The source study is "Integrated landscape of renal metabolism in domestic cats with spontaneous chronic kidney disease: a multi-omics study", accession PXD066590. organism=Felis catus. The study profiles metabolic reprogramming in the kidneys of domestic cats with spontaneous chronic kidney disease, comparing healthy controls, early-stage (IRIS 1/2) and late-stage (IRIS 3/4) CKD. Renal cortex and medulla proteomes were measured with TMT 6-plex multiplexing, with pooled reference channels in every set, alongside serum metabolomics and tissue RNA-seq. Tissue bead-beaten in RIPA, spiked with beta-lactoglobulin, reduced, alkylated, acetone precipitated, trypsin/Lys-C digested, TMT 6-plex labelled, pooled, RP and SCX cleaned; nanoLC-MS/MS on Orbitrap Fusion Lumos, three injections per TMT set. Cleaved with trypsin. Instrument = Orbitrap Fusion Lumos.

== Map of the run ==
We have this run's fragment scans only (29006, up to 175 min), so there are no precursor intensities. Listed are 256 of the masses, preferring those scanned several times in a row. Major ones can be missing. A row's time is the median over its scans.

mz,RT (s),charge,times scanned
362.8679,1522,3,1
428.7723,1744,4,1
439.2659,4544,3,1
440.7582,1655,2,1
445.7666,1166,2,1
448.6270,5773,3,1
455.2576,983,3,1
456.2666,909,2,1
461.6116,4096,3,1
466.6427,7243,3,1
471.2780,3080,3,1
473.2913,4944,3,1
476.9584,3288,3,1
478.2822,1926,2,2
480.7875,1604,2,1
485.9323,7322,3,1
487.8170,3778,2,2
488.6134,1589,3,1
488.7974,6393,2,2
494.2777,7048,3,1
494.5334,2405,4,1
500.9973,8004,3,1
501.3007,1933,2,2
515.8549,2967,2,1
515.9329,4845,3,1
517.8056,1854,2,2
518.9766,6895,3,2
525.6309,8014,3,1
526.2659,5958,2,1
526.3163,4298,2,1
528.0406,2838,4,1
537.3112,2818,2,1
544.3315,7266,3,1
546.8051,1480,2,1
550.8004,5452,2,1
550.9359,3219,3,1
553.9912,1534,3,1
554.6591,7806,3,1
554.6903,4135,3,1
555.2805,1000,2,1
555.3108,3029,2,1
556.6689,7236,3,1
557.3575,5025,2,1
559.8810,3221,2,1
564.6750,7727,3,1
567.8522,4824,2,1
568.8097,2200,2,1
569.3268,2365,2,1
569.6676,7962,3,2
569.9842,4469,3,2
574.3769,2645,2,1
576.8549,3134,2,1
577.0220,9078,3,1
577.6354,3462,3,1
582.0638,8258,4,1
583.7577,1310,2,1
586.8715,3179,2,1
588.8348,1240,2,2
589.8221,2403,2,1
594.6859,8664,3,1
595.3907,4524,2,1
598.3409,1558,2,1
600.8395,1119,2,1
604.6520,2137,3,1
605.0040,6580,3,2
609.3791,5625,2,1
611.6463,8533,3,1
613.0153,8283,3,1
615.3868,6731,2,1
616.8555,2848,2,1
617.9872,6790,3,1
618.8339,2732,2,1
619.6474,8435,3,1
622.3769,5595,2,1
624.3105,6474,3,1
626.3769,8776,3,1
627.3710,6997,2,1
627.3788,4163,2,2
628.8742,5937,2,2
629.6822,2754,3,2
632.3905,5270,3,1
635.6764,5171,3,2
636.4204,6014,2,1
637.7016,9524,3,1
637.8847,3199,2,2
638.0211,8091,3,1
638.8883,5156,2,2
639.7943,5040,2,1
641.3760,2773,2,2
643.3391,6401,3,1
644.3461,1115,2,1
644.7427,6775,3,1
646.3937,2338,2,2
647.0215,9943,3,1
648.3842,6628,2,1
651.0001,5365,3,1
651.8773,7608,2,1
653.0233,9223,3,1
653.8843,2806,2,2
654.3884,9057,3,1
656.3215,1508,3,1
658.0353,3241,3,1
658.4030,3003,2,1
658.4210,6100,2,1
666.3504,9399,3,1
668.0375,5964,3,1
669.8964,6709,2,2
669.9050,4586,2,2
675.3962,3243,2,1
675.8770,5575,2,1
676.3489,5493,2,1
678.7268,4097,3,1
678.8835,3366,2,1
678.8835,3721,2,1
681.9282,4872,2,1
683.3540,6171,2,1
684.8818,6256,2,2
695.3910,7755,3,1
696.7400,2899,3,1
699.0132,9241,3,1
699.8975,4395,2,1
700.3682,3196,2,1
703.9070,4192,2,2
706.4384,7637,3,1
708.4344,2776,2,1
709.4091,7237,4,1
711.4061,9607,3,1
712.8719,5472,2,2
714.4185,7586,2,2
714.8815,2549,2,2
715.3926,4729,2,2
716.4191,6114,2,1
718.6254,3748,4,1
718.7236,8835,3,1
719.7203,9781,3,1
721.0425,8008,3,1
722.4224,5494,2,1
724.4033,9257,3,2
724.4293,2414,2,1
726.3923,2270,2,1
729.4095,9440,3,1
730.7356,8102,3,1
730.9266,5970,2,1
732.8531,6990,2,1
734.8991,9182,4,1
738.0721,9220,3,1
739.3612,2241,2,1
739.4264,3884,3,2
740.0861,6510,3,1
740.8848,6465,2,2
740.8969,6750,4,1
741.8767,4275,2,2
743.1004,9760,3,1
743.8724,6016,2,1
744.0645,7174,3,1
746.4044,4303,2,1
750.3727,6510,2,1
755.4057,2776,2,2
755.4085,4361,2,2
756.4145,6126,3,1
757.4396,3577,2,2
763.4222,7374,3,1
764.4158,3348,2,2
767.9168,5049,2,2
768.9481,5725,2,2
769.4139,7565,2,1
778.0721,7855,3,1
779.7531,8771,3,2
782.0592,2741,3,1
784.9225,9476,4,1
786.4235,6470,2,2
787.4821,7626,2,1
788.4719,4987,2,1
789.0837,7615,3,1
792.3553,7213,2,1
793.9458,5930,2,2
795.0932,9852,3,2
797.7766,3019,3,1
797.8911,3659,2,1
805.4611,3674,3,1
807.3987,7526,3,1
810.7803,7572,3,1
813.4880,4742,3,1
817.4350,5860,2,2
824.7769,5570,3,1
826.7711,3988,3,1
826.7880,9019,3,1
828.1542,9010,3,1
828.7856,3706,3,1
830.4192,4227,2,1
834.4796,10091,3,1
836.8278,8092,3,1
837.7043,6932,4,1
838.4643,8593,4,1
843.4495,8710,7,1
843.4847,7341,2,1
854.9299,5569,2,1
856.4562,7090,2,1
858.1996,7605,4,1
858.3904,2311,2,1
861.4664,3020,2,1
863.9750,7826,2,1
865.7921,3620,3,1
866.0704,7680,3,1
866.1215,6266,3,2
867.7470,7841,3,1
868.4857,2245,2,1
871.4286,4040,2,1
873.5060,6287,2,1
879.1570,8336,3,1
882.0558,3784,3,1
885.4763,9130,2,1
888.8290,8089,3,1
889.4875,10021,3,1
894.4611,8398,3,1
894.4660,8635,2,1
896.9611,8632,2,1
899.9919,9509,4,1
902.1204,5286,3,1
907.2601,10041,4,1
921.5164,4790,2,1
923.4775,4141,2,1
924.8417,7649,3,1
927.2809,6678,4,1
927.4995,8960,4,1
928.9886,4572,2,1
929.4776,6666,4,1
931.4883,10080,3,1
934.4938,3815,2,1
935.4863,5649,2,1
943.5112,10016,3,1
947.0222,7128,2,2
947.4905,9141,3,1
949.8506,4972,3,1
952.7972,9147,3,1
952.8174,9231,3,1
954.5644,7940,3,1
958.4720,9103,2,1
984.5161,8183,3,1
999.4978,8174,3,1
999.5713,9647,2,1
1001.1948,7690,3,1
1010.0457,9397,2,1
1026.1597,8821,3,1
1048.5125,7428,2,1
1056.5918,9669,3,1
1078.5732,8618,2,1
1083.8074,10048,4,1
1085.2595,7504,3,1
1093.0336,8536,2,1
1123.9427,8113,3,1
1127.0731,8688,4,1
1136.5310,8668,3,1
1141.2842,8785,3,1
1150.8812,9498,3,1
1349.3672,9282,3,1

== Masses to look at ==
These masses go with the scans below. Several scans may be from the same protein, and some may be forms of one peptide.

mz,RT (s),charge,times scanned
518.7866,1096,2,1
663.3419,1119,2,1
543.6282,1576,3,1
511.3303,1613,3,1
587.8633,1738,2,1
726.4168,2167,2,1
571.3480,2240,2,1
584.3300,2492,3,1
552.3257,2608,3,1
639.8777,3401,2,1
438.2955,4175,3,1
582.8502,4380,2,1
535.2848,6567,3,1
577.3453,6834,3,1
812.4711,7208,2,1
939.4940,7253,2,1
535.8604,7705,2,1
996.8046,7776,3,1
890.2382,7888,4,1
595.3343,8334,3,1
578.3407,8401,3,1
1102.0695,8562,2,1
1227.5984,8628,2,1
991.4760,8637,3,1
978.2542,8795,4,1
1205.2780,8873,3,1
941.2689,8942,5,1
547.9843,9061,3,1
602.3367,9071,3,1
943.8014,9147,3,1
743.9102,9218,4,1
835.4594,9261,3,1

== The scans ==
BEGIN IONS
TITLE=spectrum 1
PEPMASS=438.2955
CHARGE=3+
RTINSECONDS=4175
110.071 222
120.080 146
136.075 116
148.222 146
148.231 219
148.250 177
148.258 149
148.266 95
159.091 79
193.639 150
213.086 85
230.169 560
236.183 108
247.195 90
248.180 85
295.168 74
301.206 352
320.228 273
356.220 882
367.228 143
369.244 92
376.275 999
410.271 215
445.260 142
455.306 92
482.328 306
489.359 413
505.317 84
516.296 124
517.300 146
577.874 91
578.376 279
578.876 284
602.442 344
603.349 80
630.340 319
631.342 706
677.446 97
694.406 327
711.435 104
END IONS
Best match: [TMT6plex]-RLPDLIK[TMT6plex], more likely than not, 70%
Peak annotations: y1 (376.275); y2 (489.359); y3 (602.442); b1++ (193.639); b4 (711.435); b4++ (356.220); y6-H2O++ (455.306); b2-NH3 (482.328); b4-NH3 (694.406); intact tag (230.169)

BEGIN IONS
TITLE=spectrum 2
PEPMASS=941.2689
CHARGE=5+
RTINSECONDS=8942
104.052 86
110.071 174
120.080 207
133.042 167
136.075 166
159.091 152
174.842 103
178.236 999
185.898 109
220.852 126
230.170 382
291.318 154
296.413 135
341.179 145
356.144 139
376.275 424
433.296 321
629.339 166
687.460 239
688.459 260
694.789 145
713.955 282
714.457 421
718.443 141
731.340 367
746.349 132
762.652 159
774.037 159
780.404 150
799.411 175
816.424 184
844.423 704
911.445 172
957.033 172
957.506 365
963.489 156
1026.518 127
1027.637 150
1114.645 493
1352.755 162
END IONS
Best match: [TMT6plex]-AEDEGIIC[Carbamidomethyl]VEGMAGGAVHIDYNC[Carbamidomethyl]VPSVIYTHPEVAWVGK[TMT6plex] at M+1, about even, 55%; else [TMT6plex]-AEDEGIIC[Carbamidomethyl]VEGMAGGAVHIDYN[Deamidated]C[Carbamidomethyl]VPSVIYTHPEVAWVGK[TMT6plex], less likely, 5%
Source protein: Dihydrolipoyl dehydrogenase (DLD, A0ABI7X6D9), if the peptide is right
Peak annotations for the leading candidate: y1 (376.275); y2 (433.296); y4 (718.443); y8 (1114.645); y10 (1352.755); b5 (731.340); b6 (844.423); b7 (957.506); a6 (816.424); immonium M (104.052); immonium H (110.071); immonium C(cam) (133.042); immonium Y (136.075); immonium W (159.091); intact tag (230.170)

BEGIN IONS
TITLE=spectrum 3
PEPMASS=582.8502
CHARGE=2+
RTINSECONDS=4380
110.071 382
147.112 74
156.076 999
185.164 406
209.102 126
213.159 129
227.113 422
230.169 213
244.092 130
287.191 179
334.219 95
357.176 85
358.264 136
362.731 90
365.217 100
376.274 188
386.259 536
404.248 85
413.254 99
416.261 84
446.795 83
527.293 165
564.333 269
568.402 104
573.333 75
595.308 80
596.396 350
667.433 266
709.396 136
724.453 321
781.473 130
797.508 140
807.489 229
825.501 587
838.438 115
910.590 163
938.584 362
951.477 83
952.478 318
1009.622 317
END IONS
Best match: [TMT6plex]-GVPLAGTLAH, almost certain, 99%
Source protein: Nicotinate phosphoribosyltransferase (NAPRT, A0ABI7VUL0)
Peak annotations: y1 (156.076); y2 (227.113); b1 (287.191); b2 (386.259); b4 (596.396); b5 (667.433); b6 (724.453); b7 (825.501); b8 (938.584); b9 (1009.622); y2-H2O (209.102); b7-H2O (807.489); a2 (358.264); a4 (568.402); a7 (797.508); a8 (910.590); immonium H (110.071); intact tag (230.169)

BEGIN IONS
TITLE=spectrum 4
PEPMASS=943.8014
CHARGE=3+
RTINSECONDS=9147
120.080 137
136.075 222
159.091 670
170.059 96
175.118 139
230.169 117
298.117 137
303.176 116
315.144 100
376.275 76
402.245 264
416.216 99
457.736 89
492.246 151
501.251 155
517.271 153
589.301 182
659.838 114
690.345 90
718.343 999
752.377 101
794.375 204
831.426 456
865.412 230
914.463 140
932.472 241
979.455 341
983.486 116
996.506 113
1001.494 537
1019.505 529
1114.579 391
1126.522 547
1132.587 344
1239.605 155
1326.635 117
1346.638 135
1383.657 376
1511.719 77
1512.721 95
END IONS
Best match: [TMT6plex]-ETEEITSLWQGSLFNANYDVQR, almost certain, 99%
Source protein: LRP chaperone MESD (MESD, A0ABI7ZV12)
Peak annotations: y1 (175.118); y2 (303.176); y3 (402.245); y4 (517.271); y6 (794.375); y7 (865.412); y8 (979.455); y9 (1126.522); y10 (1239.605); y11 (1326.635); y12 (1383.657); y13 (1511.719); b3 (589.301); b4 (718.343); b5 (831.426); b6 (932.472); b7 (1019.505); b8 (1132.587); b6-H2O (914.463); b7-H2O (1001.494); b8-H2O (1114.579); a4 (690.345); int WQ (315.144); immonium F (120.080); immonium Y (136.075); immonium W (159.091); intact tag (230.169); y13 isotope (1512.721)

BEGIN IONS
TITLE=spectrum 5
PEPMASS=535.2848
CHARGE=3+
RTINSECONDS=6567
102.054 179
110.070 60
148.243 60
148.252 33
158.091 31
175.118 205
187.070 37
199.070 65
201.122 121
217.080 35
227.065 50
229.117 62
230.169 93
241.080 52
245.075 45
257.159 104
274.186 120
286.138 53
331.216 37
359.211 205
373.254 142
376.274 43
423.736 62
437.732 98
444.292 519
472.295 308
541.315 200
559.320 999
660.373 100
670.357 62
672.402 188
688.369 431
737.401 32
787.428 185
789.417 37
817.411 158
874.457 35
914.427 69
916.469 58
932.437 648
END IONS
Best match: [TMT6plex]-ELSEEDLDAVVR, almost certain, 99%
Source protein: Sulfotransferase (LOC101091113, A0ABI7XJ22)
Peak annotations: y1 (175.118); y2 (274.186); y3 (373.254); y4 (444.292); y6 (672.402); y7 (787.428); y8 (916.469); b1 (359.211); b2 (472.295); b4 (688.369); b5 (817.411); b6 (932.437); y1-NH3 (158.091); y2-NH3 (257.159); b3-H2O (541.315); b4-H2O (670.357); b6-H2O (914.427); a1 (331.216); a4 (660.373); a5 (789.417); int DA (187.070); int SE-H2O (199.070); int LS (201.122); int SE (217.080); int ED-H2O (227.065); int DL (229.117); int ED (245.075); int DAV (286.138); immonium E (102.054); intact tag (230.169)

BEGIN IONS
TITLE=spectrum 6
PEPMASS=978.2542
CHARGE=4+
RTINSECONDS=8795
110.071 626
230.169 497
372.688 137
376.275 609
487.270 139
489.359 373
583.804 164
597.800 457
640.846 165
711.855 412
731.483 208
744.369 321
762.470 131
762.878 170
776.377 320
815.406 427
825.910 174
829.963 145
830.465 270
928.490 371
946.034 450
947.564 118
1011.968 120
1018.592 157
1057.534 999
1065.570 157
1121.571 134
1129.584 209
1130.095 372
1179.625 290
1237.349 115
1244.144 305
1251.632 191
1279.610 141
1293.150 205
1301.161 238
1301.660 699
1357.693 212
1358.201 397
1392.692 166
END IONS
Best match: no reliable match

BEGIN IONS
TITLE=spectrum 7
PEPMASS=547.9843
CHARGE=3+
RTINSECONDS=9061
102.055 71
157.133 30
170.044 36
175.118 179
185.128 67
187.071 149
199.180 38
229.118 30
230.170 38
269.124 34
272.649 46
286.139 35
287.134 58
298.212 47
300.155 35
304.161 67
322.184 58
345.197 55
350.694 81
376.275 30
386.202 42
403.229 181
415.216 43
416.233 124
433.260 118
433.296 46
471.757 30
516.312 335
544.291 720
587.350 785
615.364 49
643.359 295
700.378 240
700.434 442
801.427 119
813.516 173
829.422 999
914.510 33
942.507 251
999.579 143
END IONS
Best match: [TMT6plex]-DAQVGELLALVER, almost certain, 99%
Source protein: AIG1-type G domain-containing protein (LOC101094088, A0ABI8AA77)
Peak annotations: y1 (175.118); y2 (304.161); y3 (403.229); y4 (516.312); y5 (587.350); y6 (700.434); y7 (813.516); y9 (999.579); b1 (345.197); b2 (416.233); b3 (544.291); b4 (643.359); b5 (700.378); b6 (829.422); b7 (942.507); y2-NH3 (287.134); y3-NH3 (386.202); a4 (615.364); a6 (801.427); a7 (914.510); int LA-CO (157.133); int LA (185.128); int GE (187.071); int VE (229.118); int VGE (286.139); int LLA (298.212); int GEL (300.155); immonium E (102.055); intact tag (230.170)

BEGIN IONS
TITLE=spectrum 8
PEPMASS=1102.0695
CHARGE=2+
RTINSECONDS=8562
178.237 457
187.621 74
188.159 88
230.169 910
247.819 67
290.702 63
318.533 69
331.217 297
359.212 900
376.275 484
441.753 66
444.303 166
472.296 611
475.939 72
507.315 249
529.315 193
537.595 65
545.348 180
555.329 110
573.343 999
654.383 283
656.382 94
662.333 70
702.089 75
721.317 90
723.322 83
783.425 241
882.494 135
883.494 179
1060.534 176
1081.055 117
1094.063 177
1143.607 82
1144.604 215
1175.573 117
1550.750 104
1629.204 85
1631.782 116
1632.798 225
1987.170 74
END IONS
Best match: [TMT6plex]-ELTPSSTDNFVEFMK[TMT6plex], almost certain, 99%
Source protein: Sulfotransferase (LOC101091113, A0ABI7XJ22)
Peak annotations: y1 (376.275); y2 (507.315); y3 (654.383); y4 (783.425); y5 (882.494); y7 (1143.607); b1 (359.212); b2 (472.296); b3 (573.343); b8 (1060.534); b3-H2O (555.329); a1 (331.217); a2 (444.303); a3 (545.348); intact tag (230.169)

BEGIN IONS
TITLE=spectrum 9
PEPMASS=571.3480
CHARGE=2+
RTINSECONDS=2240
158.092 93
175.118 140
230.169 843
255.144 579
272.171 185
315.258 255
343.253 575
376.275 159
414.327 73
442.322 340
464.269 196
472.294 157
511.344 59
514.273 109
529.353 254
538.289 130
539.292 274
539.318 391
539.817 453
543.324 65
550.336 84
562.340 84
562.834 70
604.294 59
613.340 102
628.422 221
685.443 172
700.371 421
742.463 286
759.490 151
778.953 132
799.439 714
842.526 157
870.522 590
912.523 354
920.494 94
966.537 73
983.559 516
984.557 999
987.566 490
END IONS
Best match: [TMT6plex]-LVSVGGQPR, almost certain, 99%
Source protein: Nicotinate phosphoribosyltransferase (NAPRT, A0ABI7VUL0)
Peak annotations: y1 (175.118); y2 (272.171); y5 (514.273); y6 (613.340); y7 (700.371); y8 (799.439); b1 (343.253); b2 (442.322); b3 (529.353); b4 (628.422); b5 (685.443); b6 (742.463); b7 (870.522); y1-NH3 (158.092); y2-NH3 (255.144); b3-H2O (511.344); a1 (315.258); a2 (414.327); a7 (842.526); precursor-H2O++ (562.340); precursor-NH3++ (562.834); intact tag (230.169)

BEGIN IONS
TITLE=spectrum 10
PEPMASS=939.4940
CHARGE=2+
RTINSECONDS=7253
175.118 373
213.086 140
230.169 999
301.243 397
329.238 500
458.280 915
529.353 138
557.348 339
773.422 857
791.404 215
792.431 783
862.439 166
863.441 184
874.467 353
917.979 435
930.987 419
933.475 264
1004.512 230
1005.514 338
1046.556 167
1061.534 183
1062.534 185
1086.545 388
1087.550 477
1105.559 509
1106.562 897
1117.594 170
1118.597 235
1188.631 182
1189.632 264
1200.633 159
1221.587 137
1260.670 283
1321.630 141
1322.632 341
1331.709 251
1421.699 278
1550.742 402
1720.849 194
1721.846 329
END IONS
Best match: [TMT6plex]-VEVTDTPDLFTAQGR, almost certain, 99%
Source protein: AIG1-type G domain-containing protein (LOC101094088, A0ABI8AA77)
Peak annotations: y1 (175.118); y7 (792.431); y9 (1004.512); y10 (1105.559); y12 (1321.630); b1 (329.238); b2 (458.280); b3 (557.348); b5 (773.422); b6 (874.467); b8 (1086.545); y10-H2O (1087.550); a1 (301.243); a3 (529.353); int PD (213.086); intact tag (230.169)

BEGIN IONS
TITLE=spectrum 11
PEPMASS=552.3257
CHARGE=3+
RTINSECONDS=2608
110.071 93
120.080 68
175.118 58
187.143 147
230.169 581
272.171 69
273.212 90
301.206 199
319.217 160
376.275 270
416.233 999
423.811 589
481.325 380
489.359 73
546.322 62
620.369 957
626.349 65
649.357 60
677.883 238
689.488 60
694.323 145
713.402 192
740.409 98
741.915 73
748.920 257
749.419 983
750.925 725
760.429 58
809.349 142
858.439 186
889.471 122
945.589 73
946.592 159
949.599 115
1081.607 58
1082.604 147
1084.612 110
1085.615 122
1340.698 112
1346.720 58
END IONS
Best match: [TMT6plex]-AN[Deamidated]YDDK[TMT6plex]LK[TMT6plex], almost certain, 99%
Source protein: Sulfotransferase (LOC101091113, A0ABI7XJ22)
Peak annotations: y1 (376.275); y2 (489.359); y3++ (423.811); y4++ (481.325); y6++ (620.369); y7++ (677.883); b1 (301.206); b2 (416.233); b4 (694.323); b5 (809.349); a1 (273.212); precursor-H2O+++ (546.322); intact tag (230.169)

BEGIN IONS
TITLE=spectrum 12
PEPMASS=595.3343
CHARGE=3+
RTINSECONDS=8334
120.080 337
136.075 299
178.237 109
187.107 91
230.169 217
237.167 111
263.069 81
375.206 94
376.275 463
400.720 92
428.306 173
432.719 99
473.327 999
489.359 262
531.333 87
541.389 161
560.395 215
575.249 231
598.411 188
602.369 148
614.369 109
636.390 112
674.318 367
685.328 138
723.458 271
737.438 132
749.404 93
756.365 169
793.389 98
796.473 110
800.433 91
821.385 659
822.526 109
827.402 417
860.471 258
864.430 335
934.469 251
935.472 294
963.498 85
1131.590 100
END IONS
Best match: [TMT6plex]-DDDVFIITYPK[TMT6plex], almost certain, 99%
Source protein: Sulfotransferase (LOC101091113, A0ABI7XJ22)
Peak annotations: y1 (376.275); y2 (473.327); y2++ (237.167); y3 (636.390); y4 (737.438); b3 (575.249); b4 (674.318); b5 (821.385); b6 (934.469); a5 (793.389); immonium F (120.080); immonium Y (136.075); intact tag (230.169); b6 isotope (935.472)
Probable co-eluting peptide: [TMT6plex]-VVIGM[Oxidation]DVAASEFFR (3+), giving b2 (428.306); b3 (541.389); b4 (598.411); y5 (685.328); y6 (756.365); y7 (827.402); b6 (860.471)

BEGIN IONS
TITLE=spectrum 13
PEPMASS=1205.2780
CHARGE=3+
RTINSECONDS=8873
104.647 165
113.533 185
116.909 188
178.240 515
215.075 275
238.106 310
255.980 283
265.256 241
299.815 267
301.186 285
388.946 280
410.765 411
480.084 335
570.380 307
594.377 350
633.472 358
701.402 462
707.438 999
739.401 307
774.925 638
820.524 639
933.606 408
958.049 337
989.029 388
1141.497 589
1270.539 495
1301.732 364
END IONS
Best match: [TMT6plex]-VLGAHILGPGAGEM[Oxidation]INEAALALEYGASC[Carbamidomethyl]EDIAR, highly likely, 90%
Source protein: Dihydrolipoyl dehydrogenase (DLD, A0ABI7X6D9)
Peak annotations: y10 (1141.497); y11 (1270.539); b4 (570.380); b5 (707.438); b6 (820.524); b6++ (410.765); b7 (933.606); b13++ (701.402); b14++ (774.925)

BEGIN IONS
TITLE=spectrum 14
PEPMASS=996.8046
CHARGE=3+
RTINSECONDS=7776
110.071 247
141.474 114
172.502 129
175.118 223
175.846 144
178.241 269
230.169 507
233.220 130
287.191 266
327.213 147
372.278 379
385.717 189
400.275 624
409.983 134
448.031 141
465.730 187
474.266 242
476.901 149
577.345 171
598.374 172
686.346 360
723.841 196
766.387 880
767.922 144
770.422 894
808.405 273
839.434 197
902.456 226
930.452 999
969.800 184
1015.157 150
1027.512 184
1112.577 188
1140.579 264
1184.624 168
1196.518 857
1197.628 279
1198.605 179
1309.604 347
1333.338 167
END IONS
Best match: [TMT6plex]-GLPTGDC[Carbamidomethyl]PLGPM[Oxidation]THLGEEDWLYER, almost certain, 99%
Source protein: pyridoxal 5'-phosphate synthase (PNPO, A0ABI8AJ43)
Peak annotations: y1 (175.118); y5 (766.387); y9 (1196.518); y10 (1309.604); y11++ (723.841); b1 (287.191); b2 (400.275); b4 (598.374); b6 (770.422); b7 (930.452); b8 (1027.512); b9 (1140.579); a2 (372.278); a7 (902.456); immonium H (110.071); intact tag (230.169)

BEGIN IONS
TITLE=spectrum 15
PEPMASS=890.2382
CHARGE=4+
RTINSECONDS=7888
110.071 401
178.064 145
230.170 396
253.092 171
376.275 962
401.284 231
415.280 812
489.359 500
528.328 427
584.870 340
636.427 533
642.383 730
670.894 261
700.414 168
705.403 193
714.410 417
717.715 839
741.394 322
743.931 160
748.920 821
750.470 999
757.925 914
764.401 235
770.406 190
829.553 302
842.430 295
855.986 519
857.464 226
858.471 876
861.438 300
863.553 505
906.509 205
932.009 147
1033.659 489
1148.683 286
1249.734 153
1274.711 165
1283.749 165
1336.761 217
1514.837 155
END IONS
Best match: [TMT6plex]-K[TMT6plex]IEPELDGSSPVTSHDASTN[Deamidated]GLINFIK[TMT6plex], almost certain, 99%
Source protein: Glucose-6-phosphate isomerase (GPI, A0ABI7XMM7)
Peak annotations: y1 (376.275); y2 (489.359); y3 (636.427); y4 (750.470); y5 (863.553); y7 (1033.659); y8 (1148.683); y9 (1249.734); y10 (1336.761); b3 (829.553); b3++ (415.280); b5++ (528.328); b6++ (584.870); b7 (1283.749); b7++ (642.383); b8++ (670.894); b9++ (714.410); b10 (1514.837); b10++ (757.925); b12++ (855.986); b13++ (906.509); b16+++ (717.715); b17+++ (741.394); b18+++ (770.406); b20+++ (842.430); b21+++ (861.438); b9-H2O++ (705.403); b10-H2O++ (748.920); int HD (253.092); immonium H (110.071); intact tag (230.170)

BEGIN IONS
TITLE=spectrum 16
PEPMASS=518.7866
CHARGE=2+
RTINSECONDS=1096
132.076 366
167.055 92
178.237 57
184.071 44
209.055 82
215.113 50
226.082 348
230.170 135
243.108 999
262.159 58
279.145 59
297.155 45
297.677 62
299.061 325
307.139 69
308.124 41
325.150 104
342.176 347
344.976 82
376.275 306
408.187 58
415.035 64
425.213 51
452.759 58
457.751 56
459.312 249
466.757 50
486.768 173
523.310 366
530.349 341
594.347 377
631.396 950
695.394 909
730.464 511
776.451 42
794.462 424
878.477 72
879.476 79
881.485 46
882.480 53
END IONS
Best match: NQVTAM[Oxidation]K[TMT6plex], almost certain, 99%
Source protein: Dihydrolipoyl dehydrogenase (DLD, A0ABI7X6D9)
Peak annotations: y1 (376.275); y2 (523.310); y3 (594.347); y4 (695.394); y5 (794.462); b2 (243.108); b3 (342.176); y2-CH4SO (459.312); y3-CH4SO (530.349); y4-CH4SO (631.396); y5-CH4SO (730.464); y5-H2O (776.451); y6-H2O++ (452.759); b2-NH3 (226.082); b3-NH3 (325.150); b4-H2O (425.213); a2 (215.113); intact tag (230.170)

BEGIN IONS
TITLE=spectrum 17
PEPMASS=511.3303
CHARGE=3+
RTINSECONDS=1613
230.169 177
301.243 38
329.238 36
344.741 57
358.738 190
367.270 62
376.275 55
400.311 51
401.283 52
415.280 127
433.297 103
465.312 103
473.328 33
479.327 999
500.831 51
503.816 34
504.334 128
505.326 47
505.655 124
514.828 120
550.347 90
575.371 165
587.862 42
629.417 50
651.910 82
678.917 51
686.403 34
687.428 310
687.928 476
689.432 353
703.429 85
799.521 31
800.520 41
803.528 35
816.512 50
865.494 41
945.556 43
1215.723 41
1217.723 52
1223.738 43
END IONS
Best match: [TMT6plex]-K[TMT6plex]ELQAAGK[TMT6plex], almost certain, 99%
Source protein: Glucose-6-phosphate isomerase (GPI, A0ABI7XMM7)
Peak annotations: y1 (376.275); y2 (433.297); y3 (504.334); y4 (575.371); y5 (703.429); y6 (816.512); y7 (945.556); b2++ (358.738); b3++ (415.280); b5++ (514.828); b6++ (550.347); y5-NH3 (686.403); precursor-H2O+++ (505.326); precursor-NH3+++ (505.655); intact tag (230.169)

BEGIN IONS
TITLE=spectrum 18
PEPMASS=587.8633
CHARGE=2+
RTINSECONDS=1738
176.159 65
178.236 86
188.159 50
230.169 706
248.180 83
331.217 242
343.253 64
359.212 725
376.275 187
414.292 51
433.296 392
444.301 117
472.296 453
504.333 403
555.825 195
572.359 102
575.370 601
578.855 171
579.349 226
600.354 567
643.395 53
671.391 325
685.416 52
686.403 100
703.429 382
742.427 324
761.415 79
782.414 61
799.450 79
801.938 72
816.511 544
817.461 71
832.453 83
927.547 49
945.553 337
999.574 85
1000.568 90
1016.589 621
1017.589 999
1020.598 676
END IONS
Relative to scan 17, this peptide measures about 357.26 Da lighter. Recurring here: that scan's y1, y2, y3, y4, y5 and y6.
Best match: [TMT6plex]-ELQAAGK[TMT6plex], almost certain, 99%
Source protein: Glucose-6-phosphate isomerase (GPI, A0ABI7XMM7)
Peak annotations: y1 (376.275); y2 (433.296); y3 (504.333); y4 (575.370); y5 (703.429); y6 (816.511); b1 (359.212); b2 (472.296); b3 (600.354); b4 (671.391); b5 (742.427); b6 (799.450); y5-NH3 (686.403); a1 (331.217); a2 (444.301); a3 (572.359); a4 (643.395); precursor-H2O++ (578.855); precursor-NH3++ (579.349); intact tag (230.169)

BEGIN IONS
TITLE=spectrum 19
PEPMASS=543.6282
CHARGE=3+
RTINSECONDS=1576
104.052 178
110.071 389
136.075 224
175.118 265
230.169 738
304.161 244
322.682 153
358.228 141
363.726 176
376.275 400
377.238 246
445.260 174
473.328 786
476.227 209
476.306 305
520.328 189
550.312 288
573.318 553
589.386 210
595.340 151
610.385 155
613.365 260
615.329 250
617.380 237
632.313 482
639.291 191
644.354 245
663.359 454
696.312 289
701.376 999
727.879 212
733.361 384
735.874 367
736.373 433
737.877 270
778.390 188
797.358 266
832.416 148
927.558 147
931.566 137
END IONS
Best match: [TMT6plex]-YGYEK[TMT6plex]PEER, highly likely, 90%
Source protein: UBC core domain-containing protein (UBE2G1, A0ABI7XIA6)
Peak annotations: y1 (175.118); y2 (304.161); b5++ (550.312); b7++ (663.359); b8++ (727.879); immonium Y (136.075); intact tag (230.169)

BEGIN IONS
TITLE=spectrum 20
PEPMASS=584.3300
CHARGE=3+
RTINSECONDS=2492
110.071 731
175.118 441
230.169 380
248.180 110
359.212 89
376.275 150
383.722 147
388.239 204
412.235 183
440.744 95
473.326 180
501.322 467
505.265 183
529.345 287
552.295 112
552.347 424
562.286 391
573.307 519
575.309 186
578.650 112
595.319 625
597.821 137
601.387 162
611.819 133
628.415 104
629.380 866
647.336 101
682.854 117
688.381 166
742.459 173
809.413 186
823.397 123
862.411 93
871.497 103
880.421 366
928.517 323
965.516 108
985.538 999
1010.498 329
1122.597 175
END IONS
Best match: [TMT6plex]-ASIQHGGENVAAVLR, almost certain, 99%
Source protein: 2-hydroxyacyl-CoA lyase 2 (ILVBL, A0ABI7ZVR3)
Peak annotations: y1 (175.118); y5 (529.345); y6 (628.415); y7 (742.459); y8 (871.497); y9 (928.517); y10 (985.538); y11 (1122.597); b2 (388.239); b3 (501.322); b4 (629.380); b5++ (383.722); b6++ (412.235); b7++ (440.744); b8++ (505.265); b9++ (562.286); b10++ (611.819); b11++ (647.336); b12++ (682.854); a3 (473.326); a4 (601.387); precursor-NH3+++ (578.650); immonium H (110.071); intact tag (230.169)

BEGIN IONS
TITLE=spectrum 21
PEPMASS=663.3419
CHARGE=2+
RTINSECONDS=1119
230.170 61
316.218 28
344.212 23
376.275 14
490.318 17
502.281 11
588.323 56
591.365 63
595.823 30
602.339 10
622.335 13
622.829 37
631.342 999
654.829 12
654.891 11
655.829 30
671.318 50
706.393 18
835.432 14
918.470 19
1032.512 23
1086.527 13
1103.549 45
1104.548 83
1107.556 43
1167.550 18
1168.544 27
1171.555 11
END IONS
Best match: [TMT6plex]-NM[Oxidation]EDTNK[TMT6plex], highly likely, 90%
Source protein: Sulfotransferase (LOC101091113, A0ABI7XJ22)
Peak annotations: y1 (376.275); y2 (490.318); y3 (591.365); y4 (706.393); y5 (835.432); b1 (344.212); y6-CH4SO (918.470); b4-CH4SO (671.318); a1 (316.218); precursor-CH4SO++ (631.342); precursor-NH3++ (654.829); intact tag (230.170)

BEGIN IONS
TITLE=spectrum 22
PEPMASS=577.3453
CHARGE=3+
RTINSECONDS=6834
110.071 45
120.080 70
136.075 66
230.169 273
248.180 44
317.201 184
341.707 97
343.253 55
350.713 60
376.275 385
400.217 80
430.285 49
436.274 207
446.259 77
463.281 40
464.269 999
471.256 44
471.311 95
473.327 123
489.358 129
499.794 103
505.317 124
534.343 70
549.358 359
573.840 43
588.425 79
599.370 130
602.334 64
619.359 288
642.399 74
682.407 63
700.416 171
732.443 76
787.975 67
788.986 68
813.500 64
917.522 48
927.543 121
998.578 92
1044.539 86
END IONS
Best match: [TMT6plex]-LQQTLNALNEK[TMT6plex], almost certain, 99%
Source protein: IQ motif containing GTPase activating protein 2 (IQGAP2, A0ABI7Z515)
Peak annotations: y1 (376.275); y2 (505.317); y3 (619.359); y4 (732.443); y6 (917.522); b1 (343.253); b2 (471.311); b3 (599.370); b4 (700.416); b5 (813.500); b6 (927.543); b7 (998.578); y3-NH3 (602.334); b4-H2O (682.407); int TLNA (400.217); int QQTL (471.256); intact tag (230.169)

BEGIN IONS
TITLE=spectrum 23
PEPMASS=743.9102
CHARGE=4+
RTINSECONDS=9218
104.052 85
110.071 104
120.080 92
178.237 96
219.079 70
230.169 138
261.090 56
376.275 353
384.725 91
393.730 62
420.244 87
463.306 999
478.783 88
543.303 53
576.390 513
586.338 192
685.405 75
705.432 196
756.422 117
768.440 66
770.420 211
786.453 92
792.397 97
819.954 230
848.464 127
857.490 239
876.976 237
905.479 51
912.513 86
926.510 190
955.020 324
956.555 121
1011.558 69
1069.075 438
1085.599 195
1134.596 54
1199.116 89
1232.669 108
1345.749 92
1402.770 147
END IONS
Best match: [TMT6plex]-LGADVTAVEFLGHVGGVGIDMEISK[TMT6plex], almost certain, 99%
Source protein: Dihydrolipoyl dehydrogenase (DLD, A0ABI7X6D9)
Peak annotations: y1 (376.275); y2 (463.306); y3 (576.390); y4 (705.432); b4 (586.338); b5 (685.405); b6 (786.453); b7 (857.490); b8 (956.555); b9 (1085.599); b10 (1232.669); b11 (1345.749); b12 (1402.770); b13++ (770.420); b14++ (819.954); b15++ (848.464); b16++ (876.976); b17++ (926.510); b18++ (955.020); b19++ (1011.558); b20++ (1069.075); b21++ (1134.596); b22++ (1199.116); b6-H2O (768.440); int ME (261.090); immonium M (104.052); immonium H (110.071); immonium F (120.080); intact tag (230.169)

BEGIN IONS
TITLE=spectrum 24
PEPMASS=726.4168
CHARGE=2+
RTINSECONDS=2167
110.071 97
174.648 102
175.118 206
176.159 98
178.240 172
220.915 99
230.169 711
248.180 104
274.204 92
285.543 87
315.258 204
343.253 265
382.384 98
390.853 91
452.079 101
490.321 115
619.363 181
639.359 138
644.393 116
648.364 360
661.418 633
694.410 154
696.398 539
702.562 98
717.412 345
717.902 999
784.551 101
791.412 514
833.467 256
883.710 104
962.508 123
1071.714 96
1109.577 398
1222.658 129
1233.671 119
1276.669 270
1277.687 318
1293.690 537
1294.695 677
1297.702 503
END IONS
Best match: [TMT6plex]-LFEGDK[TMT6plex]ER, almost certain, 99%
Source protein: Glucose-6-phosphate isomerase (GPI, A0ABI7XMM7)
Peak annotations: y1 (175.118); y3 (661.418); y5 (833.467); y6 (962.508); y7 (1109.577); b1 (343.253); b2 (490.321); b3 (619.363); b5 (791.412); b7++ (639.359); y3-NH3 (644.393); a1 (315.258); precursor-H2O++ (717.412); precursor-NH3++ (717.902); intact tag (230.169)

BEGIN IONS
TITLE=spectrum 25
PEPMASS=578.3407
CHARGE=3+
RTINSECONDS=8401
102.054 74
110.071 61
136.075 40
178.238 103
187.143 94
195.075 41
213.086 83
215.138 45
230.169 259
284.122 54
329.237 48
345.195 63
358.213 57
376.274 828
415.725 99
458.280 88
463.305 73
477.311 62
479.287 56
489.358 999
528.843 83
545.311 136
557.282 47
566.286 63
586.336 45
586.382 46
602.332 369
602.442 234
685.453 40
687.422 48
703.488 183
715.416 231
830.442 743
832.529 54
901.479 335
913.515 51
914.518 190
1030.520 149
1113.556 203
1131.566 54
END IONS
Best match: [TMT6plex]-DLSGLDAETLLK[TMT6plex], almost certain, 99%
Source protein: Tyrosine-protein phosphatase non-receptor type (PTPN6, A0ABI7YN24)
Peak annotations: y1 (376.274); y2 (489.358); y3 (602.442); y4 (703.488); y5 (832.529); b1 (345.195); b2 (458.280); b3 (545.311); b4 (602.332); b5 (715.416); b6 (830.442); b7 (901.479); b8 (1030.520); b9 (1131.566); y9-NH3++ (586.336); b9-H2O (1113.556); a5 (687.422); int TL-CO (187.143); int TL (215.138); immonium E (102.054); intact tag (230.169)

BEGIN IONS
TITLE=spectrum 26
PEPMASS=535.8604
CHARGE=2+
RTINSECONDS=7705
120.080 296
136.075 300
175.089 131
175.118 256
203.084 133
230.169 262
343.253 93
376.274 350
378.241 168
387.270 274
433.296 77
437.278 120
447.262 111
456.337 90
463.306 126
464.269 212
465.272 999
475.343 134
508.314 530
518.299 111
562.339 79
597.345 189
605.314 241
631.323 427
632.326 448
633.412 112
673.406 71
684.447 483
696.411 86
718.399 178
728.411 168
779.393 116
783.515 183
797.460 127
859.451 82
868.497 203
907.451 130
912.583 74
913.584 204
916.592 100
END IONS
Best match: [TMT6plex]-LIIDVIR, highly likely, 90%
Source protein: IQ motif containing GTPase activating protein 2 (IQGAP2, A0ABI7Z515)
Peak annotations: y1 (175.118); y3 (387.270); b1 (343.253); b2 (456.337); b4 (684.447); b5 (783.515); intact tag (230.169)

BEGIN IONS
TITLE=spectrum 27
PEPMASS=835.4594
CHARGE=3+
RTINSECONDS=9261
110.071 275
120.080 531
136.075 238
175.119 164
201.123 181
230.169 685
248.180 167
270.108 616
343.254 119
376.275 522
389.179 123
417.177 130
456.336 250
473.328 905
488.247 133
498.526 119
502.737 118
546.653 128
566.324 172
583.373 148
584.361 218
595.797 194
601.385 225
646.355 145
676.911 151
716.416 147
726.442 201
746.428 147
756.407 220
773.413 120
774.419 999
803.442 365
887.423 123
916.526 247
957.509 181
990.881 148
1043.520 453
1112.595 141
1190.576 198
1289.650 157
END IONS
Best match: [TMT6plex]-ESLSQPGDFVLSVLSDQPK[TMT6plex], almost certain, 99%
Source protein: Tyrosine-protein phosphatase non-receptor type (PTPN6, A0ABI7YN24)
Peak annotations: y1 (376.275); y2 (473.328); y3 (601.385); y4 (716.416); y5 (803.442); y6 (916.526); b4 (646.355); b5 (774.419); b8 (1043.520); b9 (1190.576); b10 (1289.650); y3-H2O (583.373); y3-NH3 (584.361); b5-H2O (756.407); int SL (201.123); int PGD (270.108); int PGDF (417.177); immonium F (120.080); intact tag (230.169)

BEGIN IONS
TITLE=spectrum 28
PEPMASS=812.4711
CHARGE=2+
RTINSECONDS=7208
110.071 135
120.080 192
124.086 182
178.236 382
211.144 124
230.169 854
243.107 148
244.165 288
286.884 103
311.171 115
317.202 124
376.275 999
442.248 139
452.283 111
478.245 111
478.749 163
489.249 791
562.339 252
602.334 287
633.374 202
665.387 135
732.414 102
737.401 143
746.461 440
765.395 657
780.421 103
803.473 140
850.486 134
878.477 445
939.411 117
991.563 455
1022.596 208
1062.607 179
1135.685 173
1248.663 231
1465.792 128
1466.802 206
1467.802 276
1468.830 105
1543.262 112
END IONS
Best match: [TMT6plex]-SGDLYILAADK[TMT6plex], almost certain, 99%
Source protein: isoleucine--tRNA ligase (IARS2, A0ABI7W322)
Peak annotations: y1 (376.275); y3 (562.339); y4 (633.374); y5 (746.461); y7 (1022.596); y8 (1135.685); b1 (317.202); b3 (489.249); b4 (602.334); b5 (765.395); b6 (878.477); b7 (991.563); b8 (1062.607); b10 (1248.663); a5 (737.401); a6 (850.486); precursor-H2O++ (803.473); intact tag (230.169)

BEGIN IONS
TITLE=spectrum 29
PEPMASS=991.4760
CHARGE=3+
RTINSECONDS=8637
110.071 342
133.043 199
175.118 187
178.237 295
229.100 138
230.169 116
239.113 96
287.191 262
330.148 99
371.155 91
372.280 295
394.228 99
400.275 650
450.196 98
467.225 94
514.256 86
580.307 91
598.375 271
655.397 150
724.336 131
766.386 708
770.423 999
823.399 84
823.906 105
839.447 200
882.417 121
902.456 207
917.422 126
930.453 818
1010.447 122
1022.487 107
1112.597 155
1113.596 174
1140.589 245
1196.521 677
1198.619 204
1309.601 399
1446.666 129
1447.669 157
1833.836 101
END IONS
Compared with scan 14, the neutral mass is about 15.99 Da lighter. Shared peaks include that scan's b4, b6, b7, b9, y1, y5, y9 and y10.
Best match: [TMT6plex]-GLPTGDC[Carbamidomethyl]PLGPMTHLGEEDWLYER, almost certain, 99%
Source protein: pyridoxal 5'-phosphate synthase (PNPO, A0ABI8AJ43)
Peak annotations: y1 (175.118); y3 (467.225); y4 (580.307); y5 (766.386); y7 (1010.447); y9 (1196.521); y10 (1309.601); y11 (1446.666); b1 (287.191); b2 (400.275); b4 (598.375); b5 (655.397); b6 (770.423); b7 (930.453); b9 (1140.589); y3-NH3 (450.196); b14-H2O++ (823.399); a2 (372.280); a7 (902.456); a9 (1112.597); int PM (229.100); int TH (239.113); int PMT (330.148); int PTGD (371.155); immonium H (110.071); immonium C(cam) (133.043); intact tag (230.169); b14-H2O++ isotope (823.906); a9 isotope (1113.596); y11 isotope (1447.669)

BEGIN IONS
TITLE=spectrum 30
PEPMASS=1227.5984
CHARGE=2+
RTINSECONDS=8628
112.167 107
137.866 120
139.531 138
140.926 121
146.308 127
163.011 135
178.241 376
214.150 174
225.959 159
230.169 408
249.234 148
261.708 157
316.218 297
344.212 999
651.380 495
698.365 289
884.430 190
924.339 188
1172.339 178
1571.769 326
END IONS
Best match: [TMT6plex]-NPQEADWNQQTFDYLLSR, about even, 60%
Source protein: D-amino-acid oxidase (DAO, A0ABI8ACL7), if the peptide is right
Peak annotations: y5 (651.380); b1 (344.212); b4 (698.365); b6 (884.430); a1 (316.218); intact tag (230.169)

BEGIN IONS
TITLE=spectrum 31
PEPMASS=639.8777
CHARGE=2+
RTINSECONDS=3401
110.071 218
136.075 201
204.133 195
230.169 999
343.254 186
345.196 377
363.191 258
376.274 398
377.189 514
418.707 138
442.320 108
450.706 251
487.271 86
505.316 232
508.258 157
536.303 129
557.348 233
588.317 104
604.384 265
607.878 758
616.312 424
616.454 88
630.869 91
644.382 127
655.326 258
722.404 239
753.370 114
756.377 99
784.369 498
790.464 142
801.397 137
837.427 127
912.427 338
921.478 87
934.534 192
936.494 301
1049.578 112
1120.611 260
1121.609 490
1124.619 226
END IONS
Best match: [TMT6plex]-LVDSVC[Carbamidomethyl]K[TMT6plex], almost certain, 99%
Source protein: Transmembrane protein 135 (ANO1, A0ABI7Y8D8)
Peak annotations: y1 (376.274); y2 (536.303); y4 (722.404); y5 (837.427); y6 (936.494); b1 (343.254); b2 (442.320); b3 (557.348); b4 (644.382); precursor-H2O++ (630.869); intact tag (230.169)

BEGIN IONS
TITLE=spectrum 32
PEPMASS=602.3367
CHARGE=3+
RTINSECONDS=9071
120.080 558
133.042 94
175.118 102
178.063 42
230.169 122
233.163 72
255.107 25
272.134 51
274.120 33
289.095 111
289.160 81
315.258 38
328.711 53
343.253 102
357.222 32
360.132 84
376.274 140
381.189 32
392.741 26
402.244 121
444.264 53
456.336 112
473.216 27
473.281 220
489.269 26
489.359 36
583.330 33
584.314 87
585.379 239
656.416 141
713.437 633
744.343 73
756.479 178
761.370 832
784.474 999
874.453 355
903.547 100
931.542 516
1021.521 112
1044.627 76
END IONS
Best match: [TMT6plex]-LEIAGMVVGQWAGSR at M+2, about even, 50%
Source protein: a variant or close relative of Family with sequence similarity 120A (FAM120A, A0ABI7WZ86), if the peptide is right
Peak annotations: y1 (175.118); y7 (761.370); y7++ (381.189); b1 (343.253); b3 (585.379); b4 (656.416); b5 (713.437); y7-NH3 (744.343); a1 (315.258); intact tag (230.169)

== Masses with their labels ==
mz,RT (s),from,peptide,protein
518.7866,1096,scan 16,NQVTAM[Oxidation]K[TMT6plex],DLD
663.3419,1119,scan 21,[TMT6plex]-NM[Oxidation]EDTNK[TMT6plex],Sulfotransferase (A0ABI7XJ22)
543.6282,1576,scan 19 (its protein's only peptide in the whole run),[TMT6plex]-YGYEK[TMT6plex]PEER,UBE2G1 (rests on one peptide)
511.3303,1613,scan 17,[TMT6plex]-K[TMT6plex]ELQAAGK[TMT6plex],GPI
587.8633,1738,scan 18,[TMT6plex]-ELQAAGK[TMT6plex],GPI
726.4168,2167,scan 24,[TMT6plex]-LFEGDK[TMT6plex]ER,GPI
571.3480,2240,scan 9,[TMT6plex]-LVSVGGQPR,NAPRT
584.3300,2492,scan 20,[TMT6plex]-ASIQHGGENVAAVLR,ILVBL
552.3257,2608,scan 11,[TMT6plex]-AN[Deamidated]YDDK[TMT6plex]LK[TMT6plex],Sulfotransferase (A0ABI7XJ22)
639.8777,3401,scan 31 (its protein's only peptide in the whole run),[TMT6plex]-LVDSVC[Carbamidomethyl]K[TMT6plex],ANO1 (rests on one peptide)
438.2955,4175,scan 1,[TMT6plex]-RLPDLIK[TMT6plex] (uncertain),-
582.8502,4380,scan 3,[TMT6plex]-GVPLAGTLAH,NAPRT
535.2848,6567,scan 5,[TMT6plex]-ELSEEDLDAVVR,Sulfotransferase (A0ABI7XJ22)
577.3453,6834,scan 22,[TMT6plex]-LQQTLNALNEK[TMT6plex],IQGAP2
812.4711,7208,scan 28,[TMT6plex]-SGDLYILAADK[TMT6plex],IARS2
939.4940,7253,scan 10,[TMT6plex]-VEVTDTPDLFTAQGR,AIG1-type G domain-containing protein (A0ABI8AA77)
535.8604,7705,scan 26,[TMT6plex]-LIIDVIR,IQGAP2
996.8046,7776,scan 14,[TMT6plex]-GLPTGDC[Carbamidomethyl]PLGPM[Oxidation]THLGEEDWLYER,PNPO
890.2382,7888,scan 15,[TMT6plex]-K[TMT6plex]IEPELDGSSPVTSHDASTN[Deamidated]GLINFIK[TMT6plex],GPI
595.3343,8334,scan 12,[TMT6plex]-DDDVFIITYPK[TMT6plex],Sulfotransferase (A0ABI7XJ22)
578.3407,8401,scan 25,[TMT6plex]-DLSGLDAETLLK[TMT6plex],PTPN6
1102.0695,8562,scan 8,[TMT6plex]-ELTPSSTDNFVEFMK[TMT6plex],Sulfotransferase (A0ABI7XJ22)
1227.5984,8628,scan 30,[TMT6plex]-NPQEADWNQQTFDYLLSR (uncertain),"DAO, if the peptide is right"
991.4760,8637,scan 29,[TMT6plex]-GLPTGDC[Carbamidomethyl]PLGPMTHLGEEDWLYER,PNPO
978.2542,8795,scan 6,unlabelled,-
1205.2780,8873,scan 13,[TMT6plex]-VLGAHILGPGAGEM[Oxidation]INEAALALEYGASC[Carbamidomethyl]EDIAR,DLD
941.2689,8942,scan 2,[TMT6plex]-AEDEGIIC[Carbamidomethyl]VEGMAGGAVHIDYNC[Carbamidomethyl]VPSVIYTHPEVAWVGK[TMT6plex] at M+1 (uncertain),"DLD, if the peptide is right"
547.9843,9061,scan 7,[TMT6plex]-DAQVGELLALVER,AIG1-type G domain-containing protein (A0ABI8AA77)
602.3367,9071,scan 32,[TMT6plex]-LEIAGMVVGQWAGSR at M+2 (uncertain),"a variant or close relative of FAM120A, if the peptide is right"
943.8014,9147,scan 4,[TMT6plex]-ETEEITSLWQGSLFNANYDVQR,MESD
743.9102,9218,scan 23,[TMT6plex]-LGADVTAVEFLGHVGGVGIDMEISK[TMT6plex],DLD
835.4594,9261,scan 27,[TMT6plex]-ESLSQPGDFVLSVLSDQPK[TMT6plex],PTPN6

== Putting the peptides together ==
- Scans 3 and 9: 2 peptides of Nicotinate phosphoribosyltransferase (NAPRT, A0ABI7VUL0). These scans cover residues 204-213 and 397-405 of its 538 residues.
- Scans 5, 8, 11, 12 and 21: 5 peptides of Sulfotransferase (LOC101091113, A0ABI7XJ22). These scans cover residues 17-23, 53-63, 155-169, 223-234 and 247-254 of its 308 residues.
- Scans 7 and 10: 2 peptides of AIG1-type G domain-containing protein (LOC101094088, A0ABI8AA77). These scans cover residues 140-154 and 260-272 of its 362 residues.
- Scans 13, 16 and 23: 3 peptides of Dihydrolipoyl dehydrogenase (DLD, A0ABI7X6D9). These scans cover residues 160-166, 235-259 and 450-482 of its 509 residues. Scan 2 may belong here too.
- Scans 15, 17, 18 and 24: 4 peptides of Glucose-6-phosphate isomerase (GPI, A0ABI7XMM7). These scans cover residues 109-116, 527-534 and 604-630 of its 638 residues.
- Scans 22 and 26: 2 peptides of IQ motif containing GTPase activating protein 2 (IQGAP2, A0ABI7Z515). These scans cover residues 1354-1360 and 1469-1479 of its 1623 residues.
- Scans 25 and 27: 2 peptides of Tyrosine-protein phosphatase non-receptor type (PTPN6, A0ABI7YN24). These scans cover residues 8-19 and 137-155 of its 595 residues.